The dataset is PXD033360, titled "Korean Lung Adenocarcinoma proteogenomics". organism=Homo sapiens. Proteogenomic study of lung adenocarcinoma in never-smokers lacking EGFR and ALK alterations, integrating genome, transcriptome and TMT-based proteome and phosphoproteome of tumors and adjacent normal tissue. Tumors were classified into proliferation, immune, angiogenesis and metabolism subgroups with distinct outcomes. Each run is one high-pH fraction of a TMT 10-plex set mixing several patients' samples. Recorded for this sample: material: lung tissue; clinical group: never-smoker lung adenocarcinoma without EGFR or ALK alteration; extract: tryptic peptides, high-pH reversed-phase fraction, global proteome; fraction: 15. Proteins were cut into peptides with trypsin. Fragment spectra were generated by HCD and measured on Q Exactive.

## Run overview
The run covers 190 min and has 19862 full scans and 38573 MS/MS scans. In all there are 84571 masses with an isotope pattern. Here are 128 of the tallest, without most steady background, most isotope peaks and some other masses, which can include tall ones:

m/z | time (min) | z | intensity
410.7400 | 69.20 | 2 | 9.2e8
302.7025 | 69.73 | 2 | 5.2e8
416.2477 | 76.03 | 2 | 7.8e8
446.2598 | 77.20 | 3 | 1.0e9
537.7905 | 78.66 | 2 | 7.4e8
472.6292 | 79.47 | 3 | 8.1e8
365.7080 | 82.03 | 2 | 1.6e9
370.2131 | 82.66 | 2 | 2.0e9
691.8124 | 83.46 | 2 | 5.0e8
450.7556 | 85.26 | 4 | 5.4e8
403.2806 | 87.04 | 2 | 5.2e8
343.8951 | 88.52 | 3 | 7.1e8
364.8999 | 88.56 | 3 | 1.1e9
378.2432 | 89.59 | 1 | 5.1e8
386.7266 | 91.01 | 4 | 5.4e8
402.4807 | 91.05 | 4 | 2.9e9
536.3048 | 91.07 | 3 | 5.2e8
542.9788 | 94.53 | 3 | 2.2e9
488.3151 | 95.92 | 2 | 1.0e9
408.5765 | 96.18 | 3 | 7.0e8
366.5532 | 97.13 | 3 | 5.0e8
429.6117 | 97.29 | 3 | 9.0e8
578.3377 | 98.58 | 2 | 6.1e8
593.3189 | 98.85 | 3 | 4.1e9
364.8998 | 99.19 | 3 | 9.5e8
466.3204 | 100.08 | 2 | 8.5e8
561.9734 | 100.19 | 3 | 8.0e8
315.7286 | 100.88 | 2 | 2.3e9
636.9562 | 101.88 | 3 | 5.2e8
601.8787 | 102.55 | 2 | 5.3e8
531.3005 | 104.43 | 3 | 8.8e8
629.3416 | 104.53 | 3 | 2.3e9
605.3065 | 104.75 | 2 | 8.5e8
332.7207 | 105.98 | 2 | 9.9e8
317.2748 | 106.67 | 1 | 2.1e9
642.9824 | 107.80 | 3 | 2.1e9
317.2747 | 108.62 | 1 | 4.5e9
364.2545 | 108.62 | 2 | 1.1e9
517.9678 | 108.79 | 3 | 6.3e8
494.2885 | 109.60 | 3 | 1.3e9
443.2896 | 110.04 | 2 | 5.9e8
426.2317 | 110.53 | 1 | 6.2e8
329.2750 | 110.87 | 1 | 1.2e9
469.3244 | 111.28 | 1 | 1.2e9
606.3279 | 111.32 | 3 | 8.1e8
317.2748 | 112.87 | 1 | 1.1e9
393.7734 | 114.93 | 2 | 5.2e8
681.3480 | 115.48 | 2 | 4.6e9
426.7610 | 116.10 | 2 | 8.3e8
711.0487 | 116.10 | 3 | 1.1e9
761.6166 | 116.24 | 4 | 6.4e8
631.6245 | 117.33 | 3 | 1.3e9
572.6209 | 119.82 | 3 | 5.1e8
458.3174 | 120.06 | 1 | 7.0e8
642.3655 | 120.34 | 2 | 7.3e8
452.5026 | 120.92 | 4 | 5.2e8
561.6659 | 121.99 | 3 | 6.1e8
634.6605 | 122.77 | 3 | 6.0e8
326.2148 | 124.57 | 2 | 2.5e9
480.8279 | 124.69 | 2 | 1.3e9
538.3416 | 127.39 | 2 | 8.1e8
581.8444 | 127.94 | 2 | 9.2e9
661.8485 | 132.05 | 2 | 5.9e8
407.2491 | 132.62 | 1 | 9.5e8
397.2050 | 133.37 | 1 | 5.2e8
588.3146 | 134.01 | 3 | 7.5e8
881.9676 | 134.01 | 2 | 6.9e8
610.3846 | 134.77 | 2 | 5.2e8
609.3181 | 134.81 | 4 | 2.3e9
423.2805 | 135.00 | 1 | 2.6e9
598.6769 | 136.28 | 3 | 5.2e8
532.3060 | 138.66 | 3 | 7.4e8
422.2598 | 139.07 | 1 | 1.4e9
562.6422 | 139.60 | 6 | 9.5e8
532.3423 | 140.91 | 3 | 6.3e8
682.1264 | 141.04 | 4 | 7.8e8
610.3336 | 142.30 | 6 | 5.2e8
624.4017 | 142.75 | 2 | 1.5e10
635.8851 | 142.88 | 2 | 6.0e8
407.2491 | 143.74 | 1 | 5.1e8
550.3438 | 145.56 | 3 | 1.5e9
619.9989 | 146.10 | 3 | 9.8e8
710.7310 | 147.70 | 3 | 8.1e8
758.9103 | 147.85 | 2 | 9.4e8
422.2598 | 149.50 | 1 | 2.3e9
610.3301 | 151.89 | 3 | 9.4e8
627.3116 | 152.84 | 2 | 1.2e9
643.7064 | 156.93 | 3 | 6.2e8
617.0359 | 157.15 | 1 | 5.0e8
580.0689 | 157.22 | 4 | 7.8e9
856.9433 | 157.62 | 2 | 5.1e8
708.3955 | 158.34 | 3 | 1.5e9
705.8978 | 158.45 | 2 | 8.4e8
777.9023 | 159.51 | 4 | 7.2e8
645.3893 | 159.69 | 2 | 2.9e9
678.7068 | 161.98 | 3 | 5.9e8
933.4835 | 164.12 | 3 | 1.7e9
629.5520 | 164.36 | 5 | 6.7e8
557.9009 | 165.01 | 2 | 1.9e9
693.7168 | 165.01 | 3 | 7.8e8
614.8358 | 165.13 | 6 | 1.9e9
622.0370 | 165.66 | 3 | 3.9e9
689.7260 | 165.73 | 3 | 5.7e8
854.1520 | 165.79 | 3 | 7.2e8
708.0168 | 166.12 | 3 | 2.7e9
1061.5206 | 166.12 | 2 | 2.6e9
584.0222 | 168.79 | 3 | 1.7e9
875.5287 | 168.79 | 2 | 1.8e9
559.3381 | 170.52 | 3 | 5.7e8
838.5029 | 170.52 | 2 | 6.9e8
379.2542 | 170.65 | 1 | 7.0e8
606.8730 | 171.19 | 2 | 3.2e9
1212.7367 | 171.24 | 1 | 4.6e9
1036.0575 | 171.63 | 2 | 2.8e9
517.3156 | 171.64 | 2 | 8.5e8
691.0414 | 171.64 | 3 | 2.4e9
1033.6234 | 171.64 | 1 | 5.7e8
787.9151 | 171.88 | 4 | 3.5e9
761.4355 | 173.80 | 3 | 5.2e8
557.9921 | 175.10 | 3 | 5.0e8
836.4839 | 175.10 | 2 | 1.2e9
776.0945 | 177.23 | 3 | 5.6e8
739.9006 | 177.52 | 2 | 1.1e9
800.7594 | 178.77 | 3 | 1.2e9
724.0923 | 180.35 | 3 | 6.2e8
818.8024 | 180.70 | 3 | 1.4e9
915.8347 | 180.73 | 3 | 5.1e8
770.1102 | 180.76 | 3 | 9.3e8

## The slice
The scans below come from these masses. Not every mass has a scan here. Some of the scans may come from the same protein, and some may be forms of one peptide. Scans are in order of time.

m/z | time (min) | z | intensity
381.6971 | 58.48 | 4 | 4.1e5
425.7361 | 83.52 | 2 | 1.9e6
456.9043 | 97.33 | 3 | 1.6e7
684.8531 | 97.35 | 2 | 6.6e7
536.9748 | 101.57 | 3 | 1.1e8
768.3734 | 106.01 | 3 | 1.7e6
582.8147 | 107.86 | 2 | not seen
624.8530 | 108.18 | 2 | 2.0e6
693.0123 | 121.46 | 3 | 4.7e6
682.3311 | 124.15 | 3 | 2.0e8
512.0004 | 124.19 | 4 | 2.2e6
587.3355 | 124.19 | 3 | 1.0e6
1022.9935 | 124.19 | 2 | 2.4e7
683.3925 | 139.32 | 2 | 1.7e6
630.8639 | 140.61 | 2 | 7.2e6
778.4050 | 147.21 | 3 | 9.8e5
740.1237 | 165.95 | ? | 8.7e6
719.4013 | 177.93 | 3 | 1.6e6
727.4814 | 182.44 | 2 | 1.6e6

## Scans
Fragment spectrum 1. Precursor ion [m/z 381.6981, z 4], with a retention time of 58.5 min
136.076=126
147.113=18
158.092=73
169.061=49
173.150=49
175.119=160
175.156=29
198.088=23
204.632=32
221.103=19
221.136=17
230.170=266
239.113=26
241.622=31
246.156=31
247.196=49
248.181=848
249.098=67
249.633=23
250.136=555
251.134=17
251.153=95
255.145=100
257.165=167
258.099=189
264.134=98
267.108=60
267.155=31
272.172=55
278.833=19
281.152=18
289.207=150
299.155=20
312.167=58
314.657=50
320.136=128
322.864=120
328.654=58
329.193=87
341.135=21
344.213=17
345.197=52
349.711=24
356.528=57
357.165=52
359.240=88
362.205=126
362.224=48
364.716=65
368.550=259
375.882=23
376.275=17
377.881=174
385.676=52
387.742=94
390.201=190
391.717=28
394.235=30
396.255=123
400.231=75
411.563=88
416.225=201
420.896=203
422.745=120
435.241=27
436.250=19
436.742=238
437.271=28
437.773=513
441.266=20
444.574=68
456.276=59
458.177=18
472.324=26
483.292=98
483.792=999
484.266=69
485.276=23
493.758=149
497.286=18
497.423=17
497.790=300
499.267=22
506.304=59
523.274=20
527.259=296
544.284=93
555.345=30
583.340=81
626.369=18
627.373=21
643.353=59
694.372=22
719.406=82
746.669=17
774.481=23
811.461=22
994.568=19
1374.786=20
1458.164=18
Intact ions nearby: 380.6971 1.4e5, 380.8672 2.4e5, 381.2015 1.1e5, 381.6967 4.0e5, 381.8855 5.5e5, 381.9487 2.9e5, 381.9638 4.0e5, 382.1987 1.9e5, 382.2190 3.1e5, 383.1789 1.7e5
Matched peaks: imm(Y) = 136.076 | tag ion = 230.170 | y7 4+ = 250.136 | b2 2+ = 264.134 | b3 2+ = 328.654 | b4 2+ = 357.165 | a1 = 362.205 | y1 = 376.275 | b5 2+ = 385.676 | b1 = 390.201 | b2 = 527.259 | y3 = 626.369
Proposed peptides:
1. (tmt)-C(cam)HEGGQSYK(tmt) (confidence 0.90)
Protein: Fibronectin (FN1, P02751)

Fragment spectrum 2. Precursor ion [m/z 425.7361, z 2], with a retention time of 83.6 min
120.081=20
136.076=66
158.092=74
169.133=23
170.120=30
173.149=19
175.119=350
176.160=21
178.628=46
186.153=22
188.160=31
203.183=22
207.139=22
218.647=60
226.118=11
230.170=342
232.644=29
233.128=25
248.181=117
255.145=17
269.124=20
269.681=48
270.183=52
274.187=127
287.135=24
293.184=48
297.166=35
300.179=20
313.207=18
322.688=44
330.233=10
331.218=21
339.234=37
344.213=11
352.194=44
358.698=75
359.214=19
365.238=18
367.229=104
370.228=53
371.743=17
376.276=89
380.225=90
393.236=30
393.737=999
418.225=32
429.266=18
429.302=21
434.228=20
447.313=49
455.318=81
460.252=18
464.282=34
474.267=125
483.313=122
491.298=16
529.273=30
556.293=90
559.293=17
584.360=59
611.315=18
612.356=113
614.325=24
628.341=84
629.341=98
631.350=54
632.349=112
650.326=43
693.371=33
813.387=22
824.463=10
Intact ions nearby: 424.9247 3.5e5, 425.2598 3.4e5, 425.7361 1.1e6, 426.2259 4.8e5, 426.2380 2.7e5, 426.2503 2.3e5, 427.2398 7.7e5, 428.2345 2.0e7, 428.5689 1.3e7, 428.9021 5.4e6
Matched peaks: -
Proposed peptides: no confident match

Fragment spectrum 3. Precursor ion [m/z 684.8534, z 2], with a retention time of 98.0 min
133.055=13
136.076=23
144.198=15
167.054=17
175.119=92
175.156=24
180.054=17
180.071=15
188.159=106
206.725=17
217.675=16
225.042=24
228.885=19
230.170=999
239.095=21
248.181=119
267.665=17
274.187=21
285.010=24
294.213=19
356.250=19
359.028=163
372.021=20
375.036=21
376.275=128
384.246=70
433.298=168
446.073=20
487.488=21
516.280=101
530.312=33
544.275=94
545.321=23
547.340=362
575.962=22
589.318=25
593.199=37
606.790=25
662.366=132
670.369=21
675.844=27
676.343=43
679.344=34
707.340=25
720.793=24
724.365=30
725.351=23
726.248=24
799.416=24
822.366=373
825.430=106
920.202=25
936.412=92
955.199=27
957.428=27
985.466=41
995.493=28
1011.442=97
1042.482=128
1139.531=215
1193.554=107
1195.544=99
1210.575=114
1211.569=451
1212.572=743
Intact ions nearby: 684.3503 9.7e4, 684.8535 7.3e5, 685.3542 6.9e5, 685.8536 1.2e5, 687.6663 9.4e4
Matched peaks: imm(Y) = 136.076 | tag ion = 230.170 | a2 = 356.250 | y1 = 376.275 | b2 = 384.246 | y2 = 433.298 | a3 = 516.280 | y3-NH3 = 530.312 | b3 = 544.275 | y3 = 547.340 | y4 = 662.366 | precursor-H2O 2+ = 675.844 | precursor-NH3 2+ = 676.343 | a4 = 679.344 | b4 = 707.340 | b5 = 822.366 | y5 = 825.430 | b6 = 936.412 | y6 = 985.466 | y7 = 1042.482
Proposed peptides:
1. (tmt)-PGC(cam)YDNGK(tmt) (confidence 0.99)
Protein: Fibronectin (FN1, P02751)

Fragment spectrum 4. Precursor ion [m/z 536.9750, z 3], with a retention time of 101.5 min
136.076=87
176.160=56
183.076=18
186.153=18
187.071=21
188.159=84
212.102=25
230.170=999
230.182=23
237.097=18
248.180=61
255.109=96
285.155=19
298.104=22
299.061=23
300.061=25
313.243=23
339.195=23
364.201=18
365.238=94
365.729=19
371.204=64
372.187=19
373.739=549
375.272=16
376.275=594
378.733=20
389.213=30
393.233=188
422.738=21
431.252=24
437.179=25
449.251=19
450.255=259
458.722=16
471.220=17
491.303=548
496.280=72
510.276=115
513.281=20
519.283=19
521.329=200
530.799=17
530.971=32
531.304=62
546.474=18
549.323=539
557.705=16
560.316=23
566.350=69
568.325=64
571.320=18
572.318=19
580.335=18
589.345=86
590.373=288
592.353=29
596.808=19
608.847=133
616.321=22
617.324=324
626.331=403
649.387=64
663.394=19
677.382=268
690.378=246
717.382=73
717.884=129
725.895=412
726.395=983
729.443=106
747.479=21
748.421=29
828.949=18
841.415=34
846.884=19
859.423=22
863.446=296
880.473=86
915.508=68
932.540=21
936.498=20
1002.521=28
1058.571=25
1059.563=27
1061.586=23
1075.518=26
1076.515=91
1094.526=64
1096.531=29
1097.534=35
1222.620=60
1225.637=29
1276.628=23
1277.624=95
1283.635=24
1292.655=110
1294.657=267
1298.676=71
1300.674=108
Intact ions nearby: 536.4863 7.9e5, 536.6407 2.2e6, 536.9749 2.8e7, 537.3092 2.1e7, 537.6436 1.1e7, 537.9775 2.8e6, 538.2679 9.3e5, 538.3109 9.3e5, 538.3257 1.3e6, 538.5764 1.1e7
Matched peaks: imm(Y) = 136.076 | internal AD = 187.071 | tag ion = 230.170 | internal GVQ = 285.155 | a1 = 365.238 | internal DRV = 371.204 | y4 2+ = 373.739 | y1 = 376.275 | b1 = 393.233 | y5-NH3 2+ = 422.738 | y5 2+ = 431.252 | b2 = 450.255 | y2 = 491.303 | b7 2+ = 510.276 | a3 = 521.329 | y7 2+ = 530.799 | precursor-H2O 3+ = 530.971 | precursor-NH3 3+ = 531.304 | b3 = 549.323 | y8 2+ = 580.335 | y3 = 590.373 | y9 2+ = 608.847 | b9 2+ = 617.324 | a4 = 649.387 | b4 = 677.382 | y4-NH3 = 729.443 | b5 = 748.421 | b6 = 863.446 | y6-NH3 = 915.508 | y6 = 932.540 | b7-NH3 = 1002.521
Proposed peptides:
1. (tmt)-YGVQADRVDK(tmt) (confidence 0.99)
Protein: Src substrate cortactin (CTTN, Q14247)

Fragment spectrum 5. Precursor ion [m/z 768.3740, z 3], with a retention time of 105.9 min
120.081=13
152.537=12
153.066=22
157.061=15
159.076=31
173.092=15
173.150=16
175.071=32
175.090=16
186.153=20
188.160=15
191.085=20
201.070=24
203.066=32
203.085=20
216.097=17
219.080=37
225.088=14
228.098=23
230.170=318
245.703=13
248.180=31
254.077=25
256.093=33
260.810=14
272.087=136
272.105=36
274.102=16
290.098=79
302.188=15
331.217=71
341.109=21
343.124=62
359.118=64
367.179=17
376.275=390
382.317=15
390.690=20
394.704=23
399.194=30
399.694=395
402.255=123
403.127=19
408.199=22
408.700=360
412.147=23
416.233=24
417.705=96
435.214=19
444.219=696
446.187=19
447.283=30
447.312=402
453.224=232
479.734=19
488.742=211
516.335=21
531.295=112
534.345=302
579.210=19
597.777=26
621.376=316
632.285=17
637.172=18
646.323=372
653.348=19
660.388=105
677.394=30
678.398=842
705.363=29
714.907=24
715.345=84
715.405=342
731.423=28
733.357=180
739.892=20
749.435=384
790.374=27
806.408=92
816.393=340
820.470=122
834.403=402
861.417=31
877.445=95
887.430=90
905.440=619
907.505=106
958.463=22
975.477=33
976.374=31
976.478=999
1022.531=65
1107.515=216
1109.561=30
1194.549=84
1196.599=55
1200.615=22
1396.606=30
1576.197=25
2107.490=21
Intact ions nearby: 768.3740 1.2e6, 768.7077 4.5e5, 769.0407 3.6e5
Matched peaks: internal SS-H2O = 157.061 | internal SA = 159.076 | internal TA = 173.092 | internal SS = 175.071 | internal AM-CO = 175.090 | internal MS-CO = 191.085 | internal MS-H2O = 201.070 | internal DS = 203.066 | internal AM = 203.085 | internal AGS = 216.097 | internal MS = 219.080 | tag ion = 230.170 | internal DSA-H2O = 256.093 | internal SSD-H2O = 272.087 | internal DSA = 274.102 | internal SSD = 290.098 | y4-H2O 2+ = 302.188 | b1 = 331.217 | y1 = 376.275 | b2 = 402.255 | y2 = 447.312 | y3-H2O = 516.335 | b3 = 531.295 | y3 = 534.345 | y4 = 621.376 | b4 = 646.323 | y5-H2O = 660.388 | y5 = 678.398 | a5 = 705.363 | b5-H2O = 715.345 | y6-H2O = 731.423 | b5 = 733.357 | y6 = 749.435 | a6 = 806.408 | b6-H2O = 816.393 | y7 = 820.470 | b6 = 834.403 | a7 = 877.445 | b7-H2O = 887.430 | b7 = 905.440 | y8 = 907.505 | b8-H2O = 958.463 | b8 = 976.478 | y9 = 1022.531 | b9 = 1107.515 | y10 = 1109.561 | b10 = 1194.549 | y11 = 1196.599 | b12 = 1396.606
Proposed peptides:
1. (tmt)-TAEDSTAAMSSDSAAGSSAK(tmt) (confidence 0.99)
Protein: RNA-binding protein 47 (RBM47, A0AV96)

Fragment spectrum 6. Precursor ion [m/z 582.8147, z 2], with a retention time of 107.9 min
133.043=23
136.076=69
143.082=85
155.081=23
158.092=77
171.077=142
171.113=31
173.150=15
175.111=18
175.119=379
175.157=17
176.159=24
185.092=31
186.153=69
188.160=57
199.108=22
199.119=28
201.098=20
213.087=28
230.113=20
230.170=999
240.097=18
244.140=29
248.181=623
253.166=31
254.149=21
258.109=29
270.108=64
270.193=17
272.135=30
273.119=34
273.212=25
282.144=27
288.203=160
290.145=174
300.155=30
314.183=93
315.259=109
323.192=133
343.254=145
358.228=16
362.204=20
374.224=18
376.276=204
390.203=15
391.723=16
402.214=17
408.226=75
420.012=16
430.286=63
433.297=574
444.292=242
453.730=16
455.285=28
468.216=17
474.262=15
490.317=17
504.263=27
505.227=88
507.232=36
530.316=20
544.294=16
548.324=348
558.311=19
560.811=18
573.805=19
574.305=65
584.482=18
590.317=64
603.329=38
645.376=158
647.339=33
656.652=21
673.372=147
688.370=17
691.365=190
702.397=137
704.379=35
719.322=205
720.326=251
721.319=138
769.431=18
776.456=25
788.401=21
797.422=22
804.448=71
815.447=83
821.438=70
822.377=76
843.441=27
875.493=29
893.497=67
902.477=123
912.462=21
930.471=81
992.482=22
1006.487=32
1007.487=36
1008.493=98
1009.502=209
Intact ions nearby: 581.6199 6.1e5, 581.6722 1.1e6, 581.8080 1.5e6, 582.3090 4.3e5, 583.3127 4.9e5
Matched peaks: imm(C(cam)) = 133.043 | y1-NH3 = 158.092 | y1 = 175.119 | tag ion = 230.170 | y2-H2O = 272.135 | y2-NH3 = 273.119 | y2 = 290.145 | a1 = 315.259 | b1 = 343.254 | b2 = 430.286 | y4 = 474.262 | precursor-H2O 2+ = 573.805 | precursor-NH3 2+ = 574.305 | b3 = 590.317 | b4 = 691.365 | a5 = 776.456 | b5 = 804.448 | y7 = 822.377 | b6 = 875.493
Proposed peptides:
1. (tmt)-ISC(cam)TIAN(deam)R (confidence 0.99)
Protein: Fibronectin (FN1, P02751)

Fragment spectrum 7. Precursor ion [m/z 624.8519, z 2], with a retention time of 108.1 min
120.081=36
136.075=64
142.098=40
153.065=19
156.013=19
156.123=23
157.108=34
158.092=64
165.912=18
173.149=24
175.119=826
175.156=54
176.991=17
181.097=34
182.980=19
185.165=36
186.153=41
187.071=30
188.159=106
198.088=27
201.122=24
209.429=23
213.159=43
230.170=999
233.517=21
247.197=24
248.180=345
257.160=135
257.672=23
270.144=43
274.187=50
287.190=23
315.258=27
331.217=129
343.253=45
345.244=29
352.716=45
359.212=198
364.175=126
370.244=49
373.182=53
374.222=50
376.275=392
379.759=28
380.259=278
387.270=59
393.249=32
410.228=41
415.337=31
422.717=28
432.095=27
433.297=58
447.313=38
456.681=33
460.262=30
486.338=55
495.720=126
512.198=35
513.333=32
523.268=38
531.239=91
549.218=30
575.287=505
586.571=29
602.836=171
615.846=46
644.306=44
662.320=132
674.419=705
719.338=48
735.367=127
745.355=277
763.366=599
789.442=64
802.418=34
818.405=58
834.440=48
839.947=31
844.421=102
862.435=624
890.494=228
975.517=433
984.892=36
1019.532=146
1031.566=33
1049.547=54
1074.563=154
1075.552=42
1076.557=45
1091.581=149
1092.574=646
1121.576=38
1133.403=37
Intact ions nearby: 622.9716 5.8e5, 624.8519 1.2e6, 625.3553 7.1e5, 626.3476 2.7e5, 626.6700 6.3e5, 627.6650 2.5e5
Matched peaks: y1-H2O = 157.108 | y1-NH3 = 158.092 | y1 = 175.119 | internal VL-CO = 185.165 | internal TV = 201.122 | internal VL = 213.159 | tag ion = 230.170 | y2-NH3 = 257.160 | y2 = 274.187 | a1 = 331.217 | b1 = 359.212 | y3-NH3 = 370.244 | y3 = 387.270 | b2 = 460.262 | y4 = 486.338 | b3 = 575.287 | precursor-H2O 2+ = 615.846 | b4-H2O = 644.306 | b4 = 662.320 | y6 = 674.419 | a5 = 735.367 | b5-H2O = 745.355 | b5 = 763.366 | y7 = 789.442 | a6 = 834.440 | b6-H2O = 844.421 | b6 = 862.435 | y8 = 890.494 | b7 = 975.517
Proposed peptides:
1. (tmt)-ETDSTVLVR (confidence 0.99)
Protein: Fibronectin (FN1, P02751)

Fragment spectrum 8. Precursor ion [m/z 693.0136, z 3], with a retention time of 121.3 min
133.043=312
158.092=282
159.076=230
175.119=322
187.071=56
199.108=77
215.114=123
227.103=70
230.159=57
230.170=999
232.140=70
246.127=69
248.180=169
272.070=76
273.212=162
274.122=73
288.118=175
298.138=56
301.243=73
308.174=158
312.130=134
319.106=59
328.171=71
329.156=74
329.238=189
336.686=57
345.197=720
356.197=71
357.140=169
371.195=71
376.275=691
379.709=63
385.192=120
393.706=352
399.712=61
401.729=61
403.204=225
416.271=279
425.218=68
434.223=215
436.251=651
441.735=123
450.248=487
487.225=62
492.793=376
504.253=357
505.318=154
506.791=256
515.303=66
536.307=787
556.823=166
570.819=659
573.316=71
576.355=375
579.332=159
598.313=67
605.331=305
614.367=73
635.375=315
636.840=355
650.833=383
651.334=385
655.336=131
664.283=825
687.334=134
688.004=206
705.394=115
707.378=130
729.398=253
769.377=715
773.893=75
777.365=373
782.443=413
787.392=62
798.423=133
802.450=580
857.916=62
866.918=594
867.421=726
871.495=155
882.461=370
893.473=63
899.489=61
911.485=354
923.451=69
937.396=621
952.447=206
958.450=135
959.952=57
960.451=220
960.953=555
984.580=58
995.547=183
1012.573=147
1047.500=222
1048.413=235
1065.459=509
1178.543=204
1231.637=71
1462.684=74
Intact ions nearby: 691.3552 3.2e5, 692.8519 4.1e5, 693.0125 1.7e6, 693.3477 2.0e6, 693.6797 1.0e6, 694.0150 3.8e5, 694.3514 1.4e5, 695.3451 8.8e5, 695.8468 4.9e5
Matched peaks: imm(C(cam)) = 133.043 | y1-NH3 = 158.092 | internal TG = 159.076 | y1 = 175.119 | y2-NH3 = 215.114 | tag ion = 230.170 | y2 = 232.140 | internal C(cam)I-CO = 246.127 | internal C(cam)I = 274.122 | b3 2+ = 308.174 | internal C(cam)TG = 319.106 | b4-NH3 2+ = 328.171 | y3-NH3 = 329.156 | b4 2+ = 336.686 | b1 = 345.197 | b5-NH3 2+ = 385.192 | b5 2+ = 393.706 | y4 = 403.204 | b6-NH3 2+ = 441.735 | b6 2+ = 450.248 | y5-NH3 = 487.225 | y5 = 504.253 | b7 2+ = 506.791 | b8 2+ = 570.819 | b3-NH3 = 598.313 | b9 2+ = 650.833 | b9 2+ iso1 = 651.334 | b4-NH3 = 655.336 | y6 = 664.283 | precursor-NH3 3+ = 687.334 | b10 2+ = 707.378 | b5-NH3 = 769.377 | y7 = 777.365 | b11 2+ = 787.392 | b13-NH3 2+ = 857.916 | y15 2+ = 866.918 | y15 2+ iso1 = 867.421 | a6 = 871.495 | b6-NH3 = 882.461 | b6 = 899.489 | b14 2+ = 923.451 | y8 = 937.396 | a7 = 984.580 | b7-NH3 = 995.547 | b7 = 1012.573 | y9 = 1065.459 | y10 = 1178.543 | y13 = 1462.684
Proposed peptides:
1. (tmt)-DNRGNLLQC(cam)IC(cam)TGNGR (confidence 0.99)
Protein: Fibronectin (FN1, P02751)

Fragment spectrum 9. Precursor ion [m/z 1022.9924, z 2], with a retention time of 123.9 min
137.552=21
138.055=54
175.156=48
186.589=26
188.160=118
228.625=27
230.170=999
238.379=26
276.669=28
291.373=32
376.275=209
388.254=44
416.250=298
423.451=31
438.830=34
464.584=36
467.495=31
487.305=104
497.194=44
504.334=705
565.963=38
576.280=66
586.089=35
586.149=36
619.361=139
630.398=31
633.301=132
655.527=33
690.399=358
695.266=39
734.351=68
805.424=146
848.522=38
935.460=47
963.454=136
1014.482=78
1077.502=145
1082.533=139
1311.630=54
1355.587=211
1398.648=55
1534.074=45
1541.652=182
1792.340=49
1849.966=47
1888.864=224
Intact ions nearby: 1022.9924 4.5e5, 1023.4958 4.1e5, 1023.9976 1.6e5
Matched peaks: tag ion = 230.170 | y1 = 376.275 | a1 = 388.254 | b1 = 416.250 | y2-NH3 = 487.305 | y2 = 504.334 | b2 = 576.280 | y3 = 619.361 | b3 = 633.301 | y4 = 690.399 | b4 = 734.351 | y5 = 805.424 | a6 = 935.460 | b6 = 963.454 | precursor-NH3 2+ = 1014.482 | b7 = 1077.502 | y7 = 1082.533 | y9 = 1311.630 | b9 = 1355.587 | b11 = 1541.652
Proposed peptides:
1. (tmt)-WC(cam)GTTQNYDADQK(tmt) (confidence 0.99)
Protein: Fibronectin (FN1, P02751)

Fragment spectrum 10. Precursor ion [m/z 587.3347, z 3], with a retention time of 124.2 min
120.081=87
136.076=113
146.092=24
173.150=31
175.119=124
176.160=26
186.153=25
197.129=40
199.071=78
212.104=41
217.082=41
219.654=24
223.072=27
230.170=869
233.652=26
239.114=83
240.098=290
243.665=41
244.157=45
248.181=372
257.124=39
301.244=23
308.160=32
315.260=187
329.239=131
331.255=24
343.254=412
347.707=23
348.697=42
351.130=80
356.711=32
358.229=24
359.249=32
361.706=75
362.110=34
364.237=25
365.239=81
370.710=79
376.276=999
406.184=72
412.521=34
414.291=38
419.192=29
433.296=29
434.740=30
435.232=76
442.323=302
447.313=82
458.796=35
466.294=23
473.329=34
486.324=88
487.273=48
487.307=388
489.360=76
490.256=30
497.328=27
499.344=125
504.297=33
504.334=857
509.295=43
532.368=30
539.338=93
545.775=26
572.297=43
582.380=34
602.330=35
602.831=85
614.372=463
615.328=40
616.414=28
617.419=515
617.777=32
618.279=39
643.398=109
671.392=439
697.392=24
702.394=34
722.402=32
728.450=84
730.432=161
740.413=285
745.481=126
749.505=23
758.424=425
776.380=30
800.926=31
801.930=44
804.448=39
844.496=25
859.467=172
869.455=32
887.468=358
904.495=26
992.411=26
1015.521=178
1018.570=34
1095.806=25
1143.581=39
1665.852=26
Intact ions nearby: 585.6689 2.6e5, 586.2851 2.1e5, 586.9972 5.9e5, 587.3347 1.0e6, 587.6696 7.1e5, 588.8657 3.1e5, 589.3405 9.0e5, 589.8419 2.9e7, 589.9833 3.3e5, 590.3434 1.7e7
Matched peaks: internal SE-H2O = 199.071 | internal SE = 217.082 | tag ion = 230.170 | y2-NH3 2+ = 244.157 | internal QQ = 257.124 | a1 = 315.260 | b1 = 343.254 | y1-NH3 = 359.249 | y1 = 376.276 | b2 = 442.323 | y2-H2O = 486.324 | y2-NH3 = 487.307 | b3 = 499.344 | y2 = 504.334 | b4 = 614.372 | y3 = 617.419 | a5 = 643.398 | b5 = 671.392 | y4-NH3 = 728.450 | a6 = 730.432 | b6-H2O = 740.413 | y4 = 745.481 | b6 = 758.424 | a7 = 859.467 | b7-H2O = 869.455 | b7 = 887.468 | b8 = 1015.521 | b9 = 1143.581
Proposed peptides:
1. (tmt)-IVGN(deam)GSEQQLQK(tmt) (confidence 0.99)
Protein: Rab GTPase-activating protein 1 (RABGAP1, Q9Y3P9)

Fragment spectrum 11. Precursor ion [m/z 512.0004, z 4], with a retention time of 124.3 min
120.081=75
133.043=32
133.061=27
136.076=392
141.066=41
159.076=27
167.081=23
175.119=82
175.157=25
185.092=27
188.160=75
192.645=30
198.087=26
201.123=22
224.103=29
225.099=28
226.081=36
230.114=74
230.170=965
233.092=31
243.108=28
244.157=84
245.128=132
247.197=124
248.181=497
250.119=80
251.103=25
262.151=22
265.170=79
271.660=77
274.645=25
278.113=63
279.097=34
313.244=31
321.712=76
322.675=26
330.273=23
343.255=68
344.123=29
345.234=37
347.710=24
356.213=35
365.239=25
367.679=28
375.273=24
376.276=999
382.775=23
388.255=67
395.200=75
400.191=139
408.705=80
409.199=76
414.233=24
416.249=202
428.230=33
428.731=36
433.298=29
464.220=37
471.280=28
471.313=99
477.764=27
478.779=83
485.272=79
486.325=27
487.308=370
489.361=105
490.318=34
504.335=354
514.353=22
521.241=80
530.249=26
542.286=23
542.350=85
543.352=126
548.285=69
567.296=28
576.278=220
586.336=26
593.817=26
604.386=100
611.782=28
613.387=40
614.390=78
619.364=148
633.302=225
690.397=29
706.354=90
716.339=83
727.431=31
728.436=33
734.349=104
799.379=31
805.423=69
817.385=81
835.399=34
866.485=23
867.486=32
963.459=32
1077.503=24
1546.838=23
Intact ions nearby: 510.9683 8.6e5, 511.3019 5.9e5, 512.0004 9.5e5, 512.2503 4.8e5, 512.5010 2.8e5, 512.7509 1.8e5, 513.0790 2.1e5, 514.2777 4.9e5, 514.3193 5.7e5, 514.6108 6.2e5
The same neutral mass as scan 9, in a different charge state and at about the same time. The peaks in common include scan 9's b4, b6, b7, y1, y2, y3, y4 and y5.
Matched peaks: imm(C(cam)) = 133.043 | imm(Y) = 136.076 | internal GT-H2O = 141.066 | internal GT = 159.076 | internal TQ = 230.114 | tag ion = 230.170 | internal QN = 243.108 | y2-NH3 2+ = 244.157 | internal NY-CO = 250.119 | internal YD-CO = 251.103 | internal NY = 278.113 | internal YD = 279.097 | y1 = 376.276 | a1 = 388.255 | b1 = 416.249 | y2-H2O = 486.325 | y2-NH3 = 487.308 | y2 = 504.335 | a2 = 548.285 | b2 = 576.278 | y3 = 619.364 | b3 = 633.302 | y4 = 690.397 | a4 = 706.354 | b4-H2O = 716.339 | b4 = 734.349 | y5 = 805.423 | b5-H2O = 817.385 | b5 = 835.399 | b6 = 963.459 | b7 = 1077.503
Proposed peptides:
1. (tmt)-WC(cam)GTTQNYDADQK(tmt) (confidence 0.99)
Protein: Fibronectin (FN1, P02751)

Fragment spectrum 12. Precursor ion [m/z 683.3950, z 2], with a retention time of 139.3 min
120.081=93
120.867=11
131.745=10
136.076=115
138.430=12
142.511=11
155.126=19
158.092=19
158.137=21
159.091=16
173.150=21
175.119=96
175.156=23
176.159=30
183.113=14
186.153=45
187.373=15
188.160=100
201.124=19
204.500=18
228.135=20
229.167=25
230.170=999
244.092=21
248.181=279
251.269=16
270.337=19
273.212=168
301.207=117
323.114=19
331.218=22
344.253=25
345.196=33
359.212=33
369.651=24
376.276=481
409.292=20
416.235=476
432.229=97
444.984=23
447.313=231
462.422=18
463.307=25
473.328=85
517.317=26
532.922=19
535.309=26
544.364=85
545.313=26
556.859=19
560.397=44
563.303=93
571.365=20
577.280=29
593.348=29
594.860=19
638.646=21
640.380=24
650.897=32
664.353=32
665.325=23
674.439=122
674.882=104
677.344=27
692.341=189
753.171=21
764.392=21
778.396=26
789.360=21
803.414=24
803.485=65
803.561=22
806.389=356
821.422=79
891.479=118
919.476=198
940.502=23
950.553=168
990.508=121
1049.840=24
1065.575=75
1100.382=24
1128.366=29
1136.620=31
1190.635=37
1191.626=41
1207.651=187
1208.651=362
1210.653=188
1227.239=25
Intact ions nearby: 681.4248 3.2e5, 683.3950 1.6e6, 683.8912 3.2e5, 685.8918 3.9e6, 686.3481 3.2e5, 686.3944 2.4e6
Matched peaks: imm(F) = 120.081 | internal NL = 228.135 | tag ion = 230.170 | internal EN = 244.092 | a1 = 273.212 | b1 = 301.207 | y1 = 376.276 | b2 = 416.235 | y2 = 447.313 | a3 = 535.309 | y3 = 560.397 | b3 = 563.303 | a4 = 664.353 | y4 = 674.439 | precursor-NH3 2+ = 674.882 | b4 = 692.341 | a5 = 778.396 | b5-NH3 = 789.360 | y5 = 803.485 | b5 = 806.389 | a6 = 891.479 | b6 = 919.476 | y6 = 950.553 | b7 = 990.508 | y7 = 1065.575
Proposed peptides:
1. (tmt)-AN(deam)FENLAK(tmt) (confidence 0.99)
Protein: Src substrate cortactin (CTTN, Q14247)

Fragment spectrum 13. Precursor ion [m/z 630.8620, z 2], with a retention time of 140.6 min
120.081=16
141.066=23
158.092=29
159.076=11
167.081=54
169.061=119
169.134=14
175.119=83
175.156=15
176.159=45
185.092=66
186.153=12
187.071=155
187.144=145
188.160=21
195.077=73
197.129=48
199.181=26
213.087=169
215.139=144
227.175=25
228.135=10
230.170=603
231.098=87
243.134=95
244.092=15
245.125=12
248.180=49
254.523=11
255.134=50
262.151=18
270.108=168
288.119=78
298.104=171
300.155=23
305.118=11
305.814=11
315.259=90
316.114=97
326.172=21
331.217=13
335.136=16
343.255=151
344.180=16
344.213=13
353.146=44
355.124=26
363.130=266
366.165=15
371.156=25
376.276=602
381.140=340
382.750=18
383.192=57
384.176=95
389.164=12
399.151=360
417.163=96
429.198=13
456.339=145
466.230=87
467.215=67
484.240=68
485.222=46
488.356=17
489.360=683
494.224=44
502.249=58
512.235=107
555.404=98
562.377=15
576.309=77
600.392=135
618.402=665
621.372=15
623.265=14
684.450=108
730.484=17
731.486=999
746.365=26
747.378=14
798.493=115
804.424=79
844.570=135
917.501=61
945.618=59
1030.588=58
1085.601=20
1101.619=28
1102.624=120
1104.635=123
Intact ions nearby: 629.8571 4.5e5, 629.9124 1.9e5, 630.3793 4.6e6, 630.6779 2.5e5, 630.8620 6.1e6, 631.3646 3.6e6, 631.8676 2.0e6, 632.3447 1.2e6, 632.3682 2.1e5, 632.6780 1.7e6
Matched peaks: a2 = 159.076 | b2-H2O = 169.061 | b2 = 187.071 | internal TI-CO = 187.144 | internal TI-H2O = 197.129 | internal II-CO = 199.181 | internal ET-H2O = 213.087 | internal TI = 215.139 | internal II = 227.175 | tag ion = 230.170 | internal ET = 231.098 | internal IE = 243.134 | a3 = 288.119 | b3-H2O = 298.104 | b3 = 316.114 | internal ETI-H2O = 326.172 | internal ETI = 344.180 | y1 = 376.276 | a4 = 389.164 | b4-H2O = 399.151 | b4 = 417.163 | y2 = 489.360 | b5-H2O = 512.235 | y3-H2O = 600.392 | y3 = 618.402 | y4 = 731.486 | y5 = 844.570 | y6 = 945.618
Proposed peptides:
1. EGETIIELK(tmt) (confidence 0.90)
Protein: Leukocyte surface antigen CD47 (CD47, Q08722)

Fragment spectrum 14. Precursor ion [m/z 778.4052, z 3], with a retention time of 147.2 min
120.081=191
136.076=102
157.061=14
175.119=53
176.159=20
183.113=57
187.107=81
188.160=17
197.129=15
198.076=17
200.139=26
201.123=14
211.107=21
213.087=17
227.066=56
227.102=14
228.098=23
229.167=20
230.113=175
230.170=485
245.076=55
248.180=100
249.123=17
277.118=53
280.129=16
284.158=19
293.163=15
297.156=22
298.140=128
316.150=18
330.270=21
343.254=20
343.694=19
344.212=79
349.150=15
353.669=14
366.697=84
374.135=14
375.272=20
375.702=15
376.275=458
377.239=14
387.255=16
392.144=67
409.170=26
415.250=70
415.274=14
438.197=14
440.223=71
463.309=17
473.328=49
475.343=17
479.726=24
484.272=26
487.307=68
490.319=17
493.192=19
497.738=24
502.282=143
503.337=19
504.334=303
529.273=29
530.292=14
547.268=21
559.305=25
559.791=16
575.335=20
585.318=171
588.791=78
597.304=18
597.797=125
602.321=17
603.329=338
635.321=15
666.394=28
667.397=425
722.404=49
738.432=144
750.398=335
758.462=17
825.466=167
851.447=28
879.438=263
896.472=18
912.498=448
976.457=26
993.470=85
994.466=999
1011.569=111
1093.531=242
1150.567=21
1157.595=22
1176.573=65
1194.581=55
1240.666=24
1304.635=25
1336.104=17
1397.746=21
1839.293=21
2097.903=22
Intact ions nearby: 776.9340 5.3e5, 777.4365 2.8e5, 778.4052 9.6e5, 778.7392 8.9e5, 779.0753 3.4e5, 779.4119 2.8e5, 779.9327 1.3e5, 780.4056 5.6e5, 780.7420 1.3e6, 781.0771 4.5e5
Matched peaks: imm(F) = 120.081 | imm(Y) = 136.076 | internal VT-H2O = 183.113 | internal VS = 187.107 | internal VT = 201.123 | internal ED-H2O = 227.066 | internal TQ = 230.113 | tag ion = 230.170 | internal ED = 245.076 | internal TF = 249.123 | internal FE = 277.118 | internal DVT-H2O = 298.140 | internal DVT = 316.150 | b1 = 344.212 | internal FED-H2O = 374.135 | y1 = 376.275 | a2 = 387.255 | internal FED = 392.144 | internal SSAY = 409.170 | b2 = 415.250 | b3-H2O = 484.272 | y2-NH3 = 487.307 | internal TFED = 493.192 | b3 = 502.282 | y2 = 504.334 | a4 = 575.335 | b4-H2O = 585.318 | b4 = 603.329 | y3 = 667.397 | a5 = 722.404 | y4 = 738.432 | b5 = 750.398 | y5 = 825.466 | a6 = 851.447 | b6 = 879.438 | y6 = 912.498 | b7-H2O = 976.457 | b7 = 994.466 | y7 = 1011.569 | b8 = 1093.531 | b9-H2O = 1176.573 | b9 = 1194.581 | y9 = 1240.666 | b10-H2O = 1304.635
Proposed peptides:
1. (tmt)-NASTFEDVTQVSSAYQK(tmt) (confidence 0.99)
Protein: Src substrate cortactin (CTTN, Q14247)

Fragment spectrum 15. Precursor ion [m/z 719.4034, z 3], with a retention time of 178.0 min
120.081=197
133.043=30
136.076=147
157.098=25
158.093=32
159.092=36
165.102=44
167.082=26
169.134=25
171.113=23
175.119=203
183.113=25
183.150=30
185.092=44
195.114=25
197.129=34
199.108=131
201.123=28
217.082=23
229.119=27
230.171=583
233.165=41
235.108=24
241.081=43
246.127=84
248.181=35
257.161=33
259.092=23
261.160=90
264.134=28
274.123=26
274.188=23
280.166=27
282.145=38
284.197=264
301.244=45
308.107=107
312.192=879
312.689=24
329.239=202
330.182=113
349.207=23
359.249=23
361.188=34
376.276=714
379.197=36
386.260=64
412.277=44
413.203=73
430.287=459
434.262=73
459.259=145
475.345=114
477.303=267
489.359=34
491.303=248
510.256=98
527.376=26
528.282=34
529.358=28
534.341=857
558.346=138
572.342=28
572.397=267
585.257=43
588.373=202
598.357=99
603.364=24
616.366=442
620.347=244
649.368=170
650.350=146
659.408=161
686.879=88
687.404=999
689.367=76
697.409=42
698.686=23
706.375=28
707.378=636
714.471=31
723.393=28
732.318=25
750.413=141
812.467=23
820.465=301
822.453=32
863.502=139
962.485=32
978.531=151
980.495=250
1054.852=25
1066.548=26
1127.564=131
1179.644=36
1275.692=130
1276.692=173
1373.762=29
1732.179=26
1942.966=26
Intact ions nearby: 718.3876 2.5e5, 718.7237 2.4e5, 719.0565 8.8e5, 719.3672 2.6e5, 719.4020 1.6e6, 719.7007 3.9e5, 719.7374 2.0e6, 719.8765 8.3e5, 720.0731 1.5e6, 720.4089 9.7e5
Matched peaks: imm(F) = 120.081 | y1-NH3 = 158.093 | imm(W) = 159.092 | y1 = 175.119 | tag ion = 230.171 | y2-NH3 = 257.161 | internal PPS-H2O = 264.134 | y2 = 274.188 | internal PPS = 282.145 | a1 = 301.244 | b1 = 329.239 | internal PPPS = 379.197 | b2-H2O = 412.277 | internal PSID = 413.203 | b2 = 430.287 | internal PPSID = 510.256 | y4 = 534.341 | a3 = 588.373 | b3-H2O = 598.357 | b3 = 616.366 | y5 = 649.368 | a4 = 659.408 | y12 2+ = 686.879 | b4 = 687.404 | y6 = 750.413 | y7 = 863.502 | y8 = 978.531 | y11 = 1275.692 | y11 iso1 = 1276.692
Proposed peptides:
1. (tmt)-VTWAPPPSIDLTN(deam)FLVR (confidence 0.99)
Protein: Fibronectin (FN1, P02751)

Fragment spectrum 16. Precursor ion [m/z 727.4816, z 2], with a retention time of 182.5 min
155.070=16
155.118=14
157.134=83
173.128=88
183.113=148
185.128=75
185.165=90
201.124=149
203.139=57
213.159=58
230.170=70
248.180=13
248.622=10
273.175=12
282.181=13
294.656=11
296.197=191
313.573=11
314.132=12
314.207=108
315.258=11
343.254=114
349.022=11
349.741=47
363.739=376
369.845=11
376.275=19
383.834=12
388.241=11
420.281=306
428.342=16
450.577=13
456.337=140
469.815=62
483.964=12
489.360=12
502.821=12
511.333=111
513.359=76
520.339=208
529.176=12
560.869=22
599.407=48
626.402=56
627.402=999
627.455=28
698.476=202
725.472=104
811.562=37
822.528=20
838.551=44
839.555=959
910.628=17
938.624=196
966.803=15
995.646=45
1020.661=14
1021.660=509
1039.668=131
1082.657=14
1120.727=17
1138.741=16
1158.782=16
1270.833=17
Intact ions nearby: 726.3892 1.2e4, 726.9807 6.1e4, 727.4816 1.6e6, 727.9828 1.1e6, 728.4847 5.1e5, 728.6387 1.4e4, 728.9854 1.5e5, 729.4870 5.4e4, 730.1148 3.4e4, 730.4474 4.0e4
Matched peaks: internal VT-CO = 173.128 | internal VT-H2O = 183.113 | y2-H2O = 185.128 | internal VL-CO = 185.165 | internal VT = 201.124 | y2 = 203.139 | internal VL = 213.159 | tag ion = 230.170 | internal LVT-H2O = 296.197 | internal LVT = 314.207 | a1 = 315.258 | b1 = 343.254 | a2 = 428.342 | b2 = 456.337 | b3 = 513.359 | a4 = 599.407 | b4 = 627.402 | a6 = 811.562 | b6-NH3 = 822.528 | b6 = 839.555 | a7 = 910.628 | b7 = 938.624 | b8-H2O = 1021.660 | b8 = 1039.668 | b9-H2O = 1120.727 | b9 = 1138.741
Proposed peptides:
1. (tmt)-LLGNVLVTVLAI (confidence 0.99)
Protein: Hemoglobin subunit gamma-1 (HBG1, P69891) (or a close relative)

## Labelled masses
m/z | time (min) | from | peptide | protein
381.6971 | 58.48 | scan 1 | (tmt)-C(cam)HEGGQSYK(tmt) | FN1
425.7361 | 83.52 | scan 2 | unknown | -
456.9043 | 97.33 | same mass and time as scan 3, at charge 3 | (tmt)-PGC(cam)YDNGK(tmt) | FN1
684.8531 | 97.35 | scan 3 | (tmt)-PGC(cam)YDNGK(tmt) | FN1
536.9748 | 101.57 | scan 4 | (tmt)-YGVQADRVDK(tmt) | CTTN
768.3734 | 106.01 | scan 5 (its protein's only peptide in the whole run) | (tmt)-TAEDSTAAMSSDSAAGSSAK(tmt) | RBM47 (rests on one peptide)
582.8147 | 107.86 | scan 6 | (tmt)-ISC(cam)TIAN(deam)R | FN1
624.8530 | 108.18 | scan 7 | (tmt)-ETDSTVLVR | FN1
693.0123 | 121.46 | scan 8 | (tmt)-DNRGNLLQC(cam)IC(cam)TGNGR | FN1
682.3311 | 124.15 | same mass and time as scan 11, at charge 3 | (tmt)-WC(cam)GTTQNYDADQK(tmt) | FN1
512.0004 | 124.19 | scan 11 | (tmt)-WC(cam)GTTQNYDADQK(tmt) | FN1
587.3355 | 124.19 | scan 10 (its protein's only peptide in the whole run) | (tmt)-IVGN(deam)GSEQQLQK(tmt) | RABGAP1 (rests on one peptide)
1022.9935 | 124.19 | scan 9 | (tmt)-WC(cam)GTTQNYDADQK(tmt) | FN1
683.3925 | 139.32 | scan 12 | (tmt)-AN(deam)FENLAK(tmt) | CTTN
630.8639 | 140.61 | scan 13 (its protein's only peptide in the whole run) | EGETIIELK(tmt) | CD47 (rests on one peptide)
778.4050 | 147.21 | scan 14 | (tmt)-NASTFEDVTQVSSAYQK(tmt) | CTTN
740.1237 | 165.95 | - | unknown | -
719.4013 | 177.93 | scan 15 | (tmt)-VTWAPPPSIDLTN(deam)FLVR | FN1
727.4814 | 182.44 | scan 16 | (tmt)-LLGNVLVTVLAI | HBG1 (or a close relative)

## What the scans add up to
- Scans 1, 3, 6, 7, 8, 9, 11 and 15: 7 peptides of Fibronectin (FN1, P02751). These scans cover residues 50-57, 133-149, 250-265, 445-457, 1008-1016 and 1376-1392 of its 2477 residues.
- Scans 4, 12 and 14: 3 peptides of Src substrate cortactin (CTTN, Q14247). These scans cover residues 162-171, 320-336 and 352-359 of its 550 residues.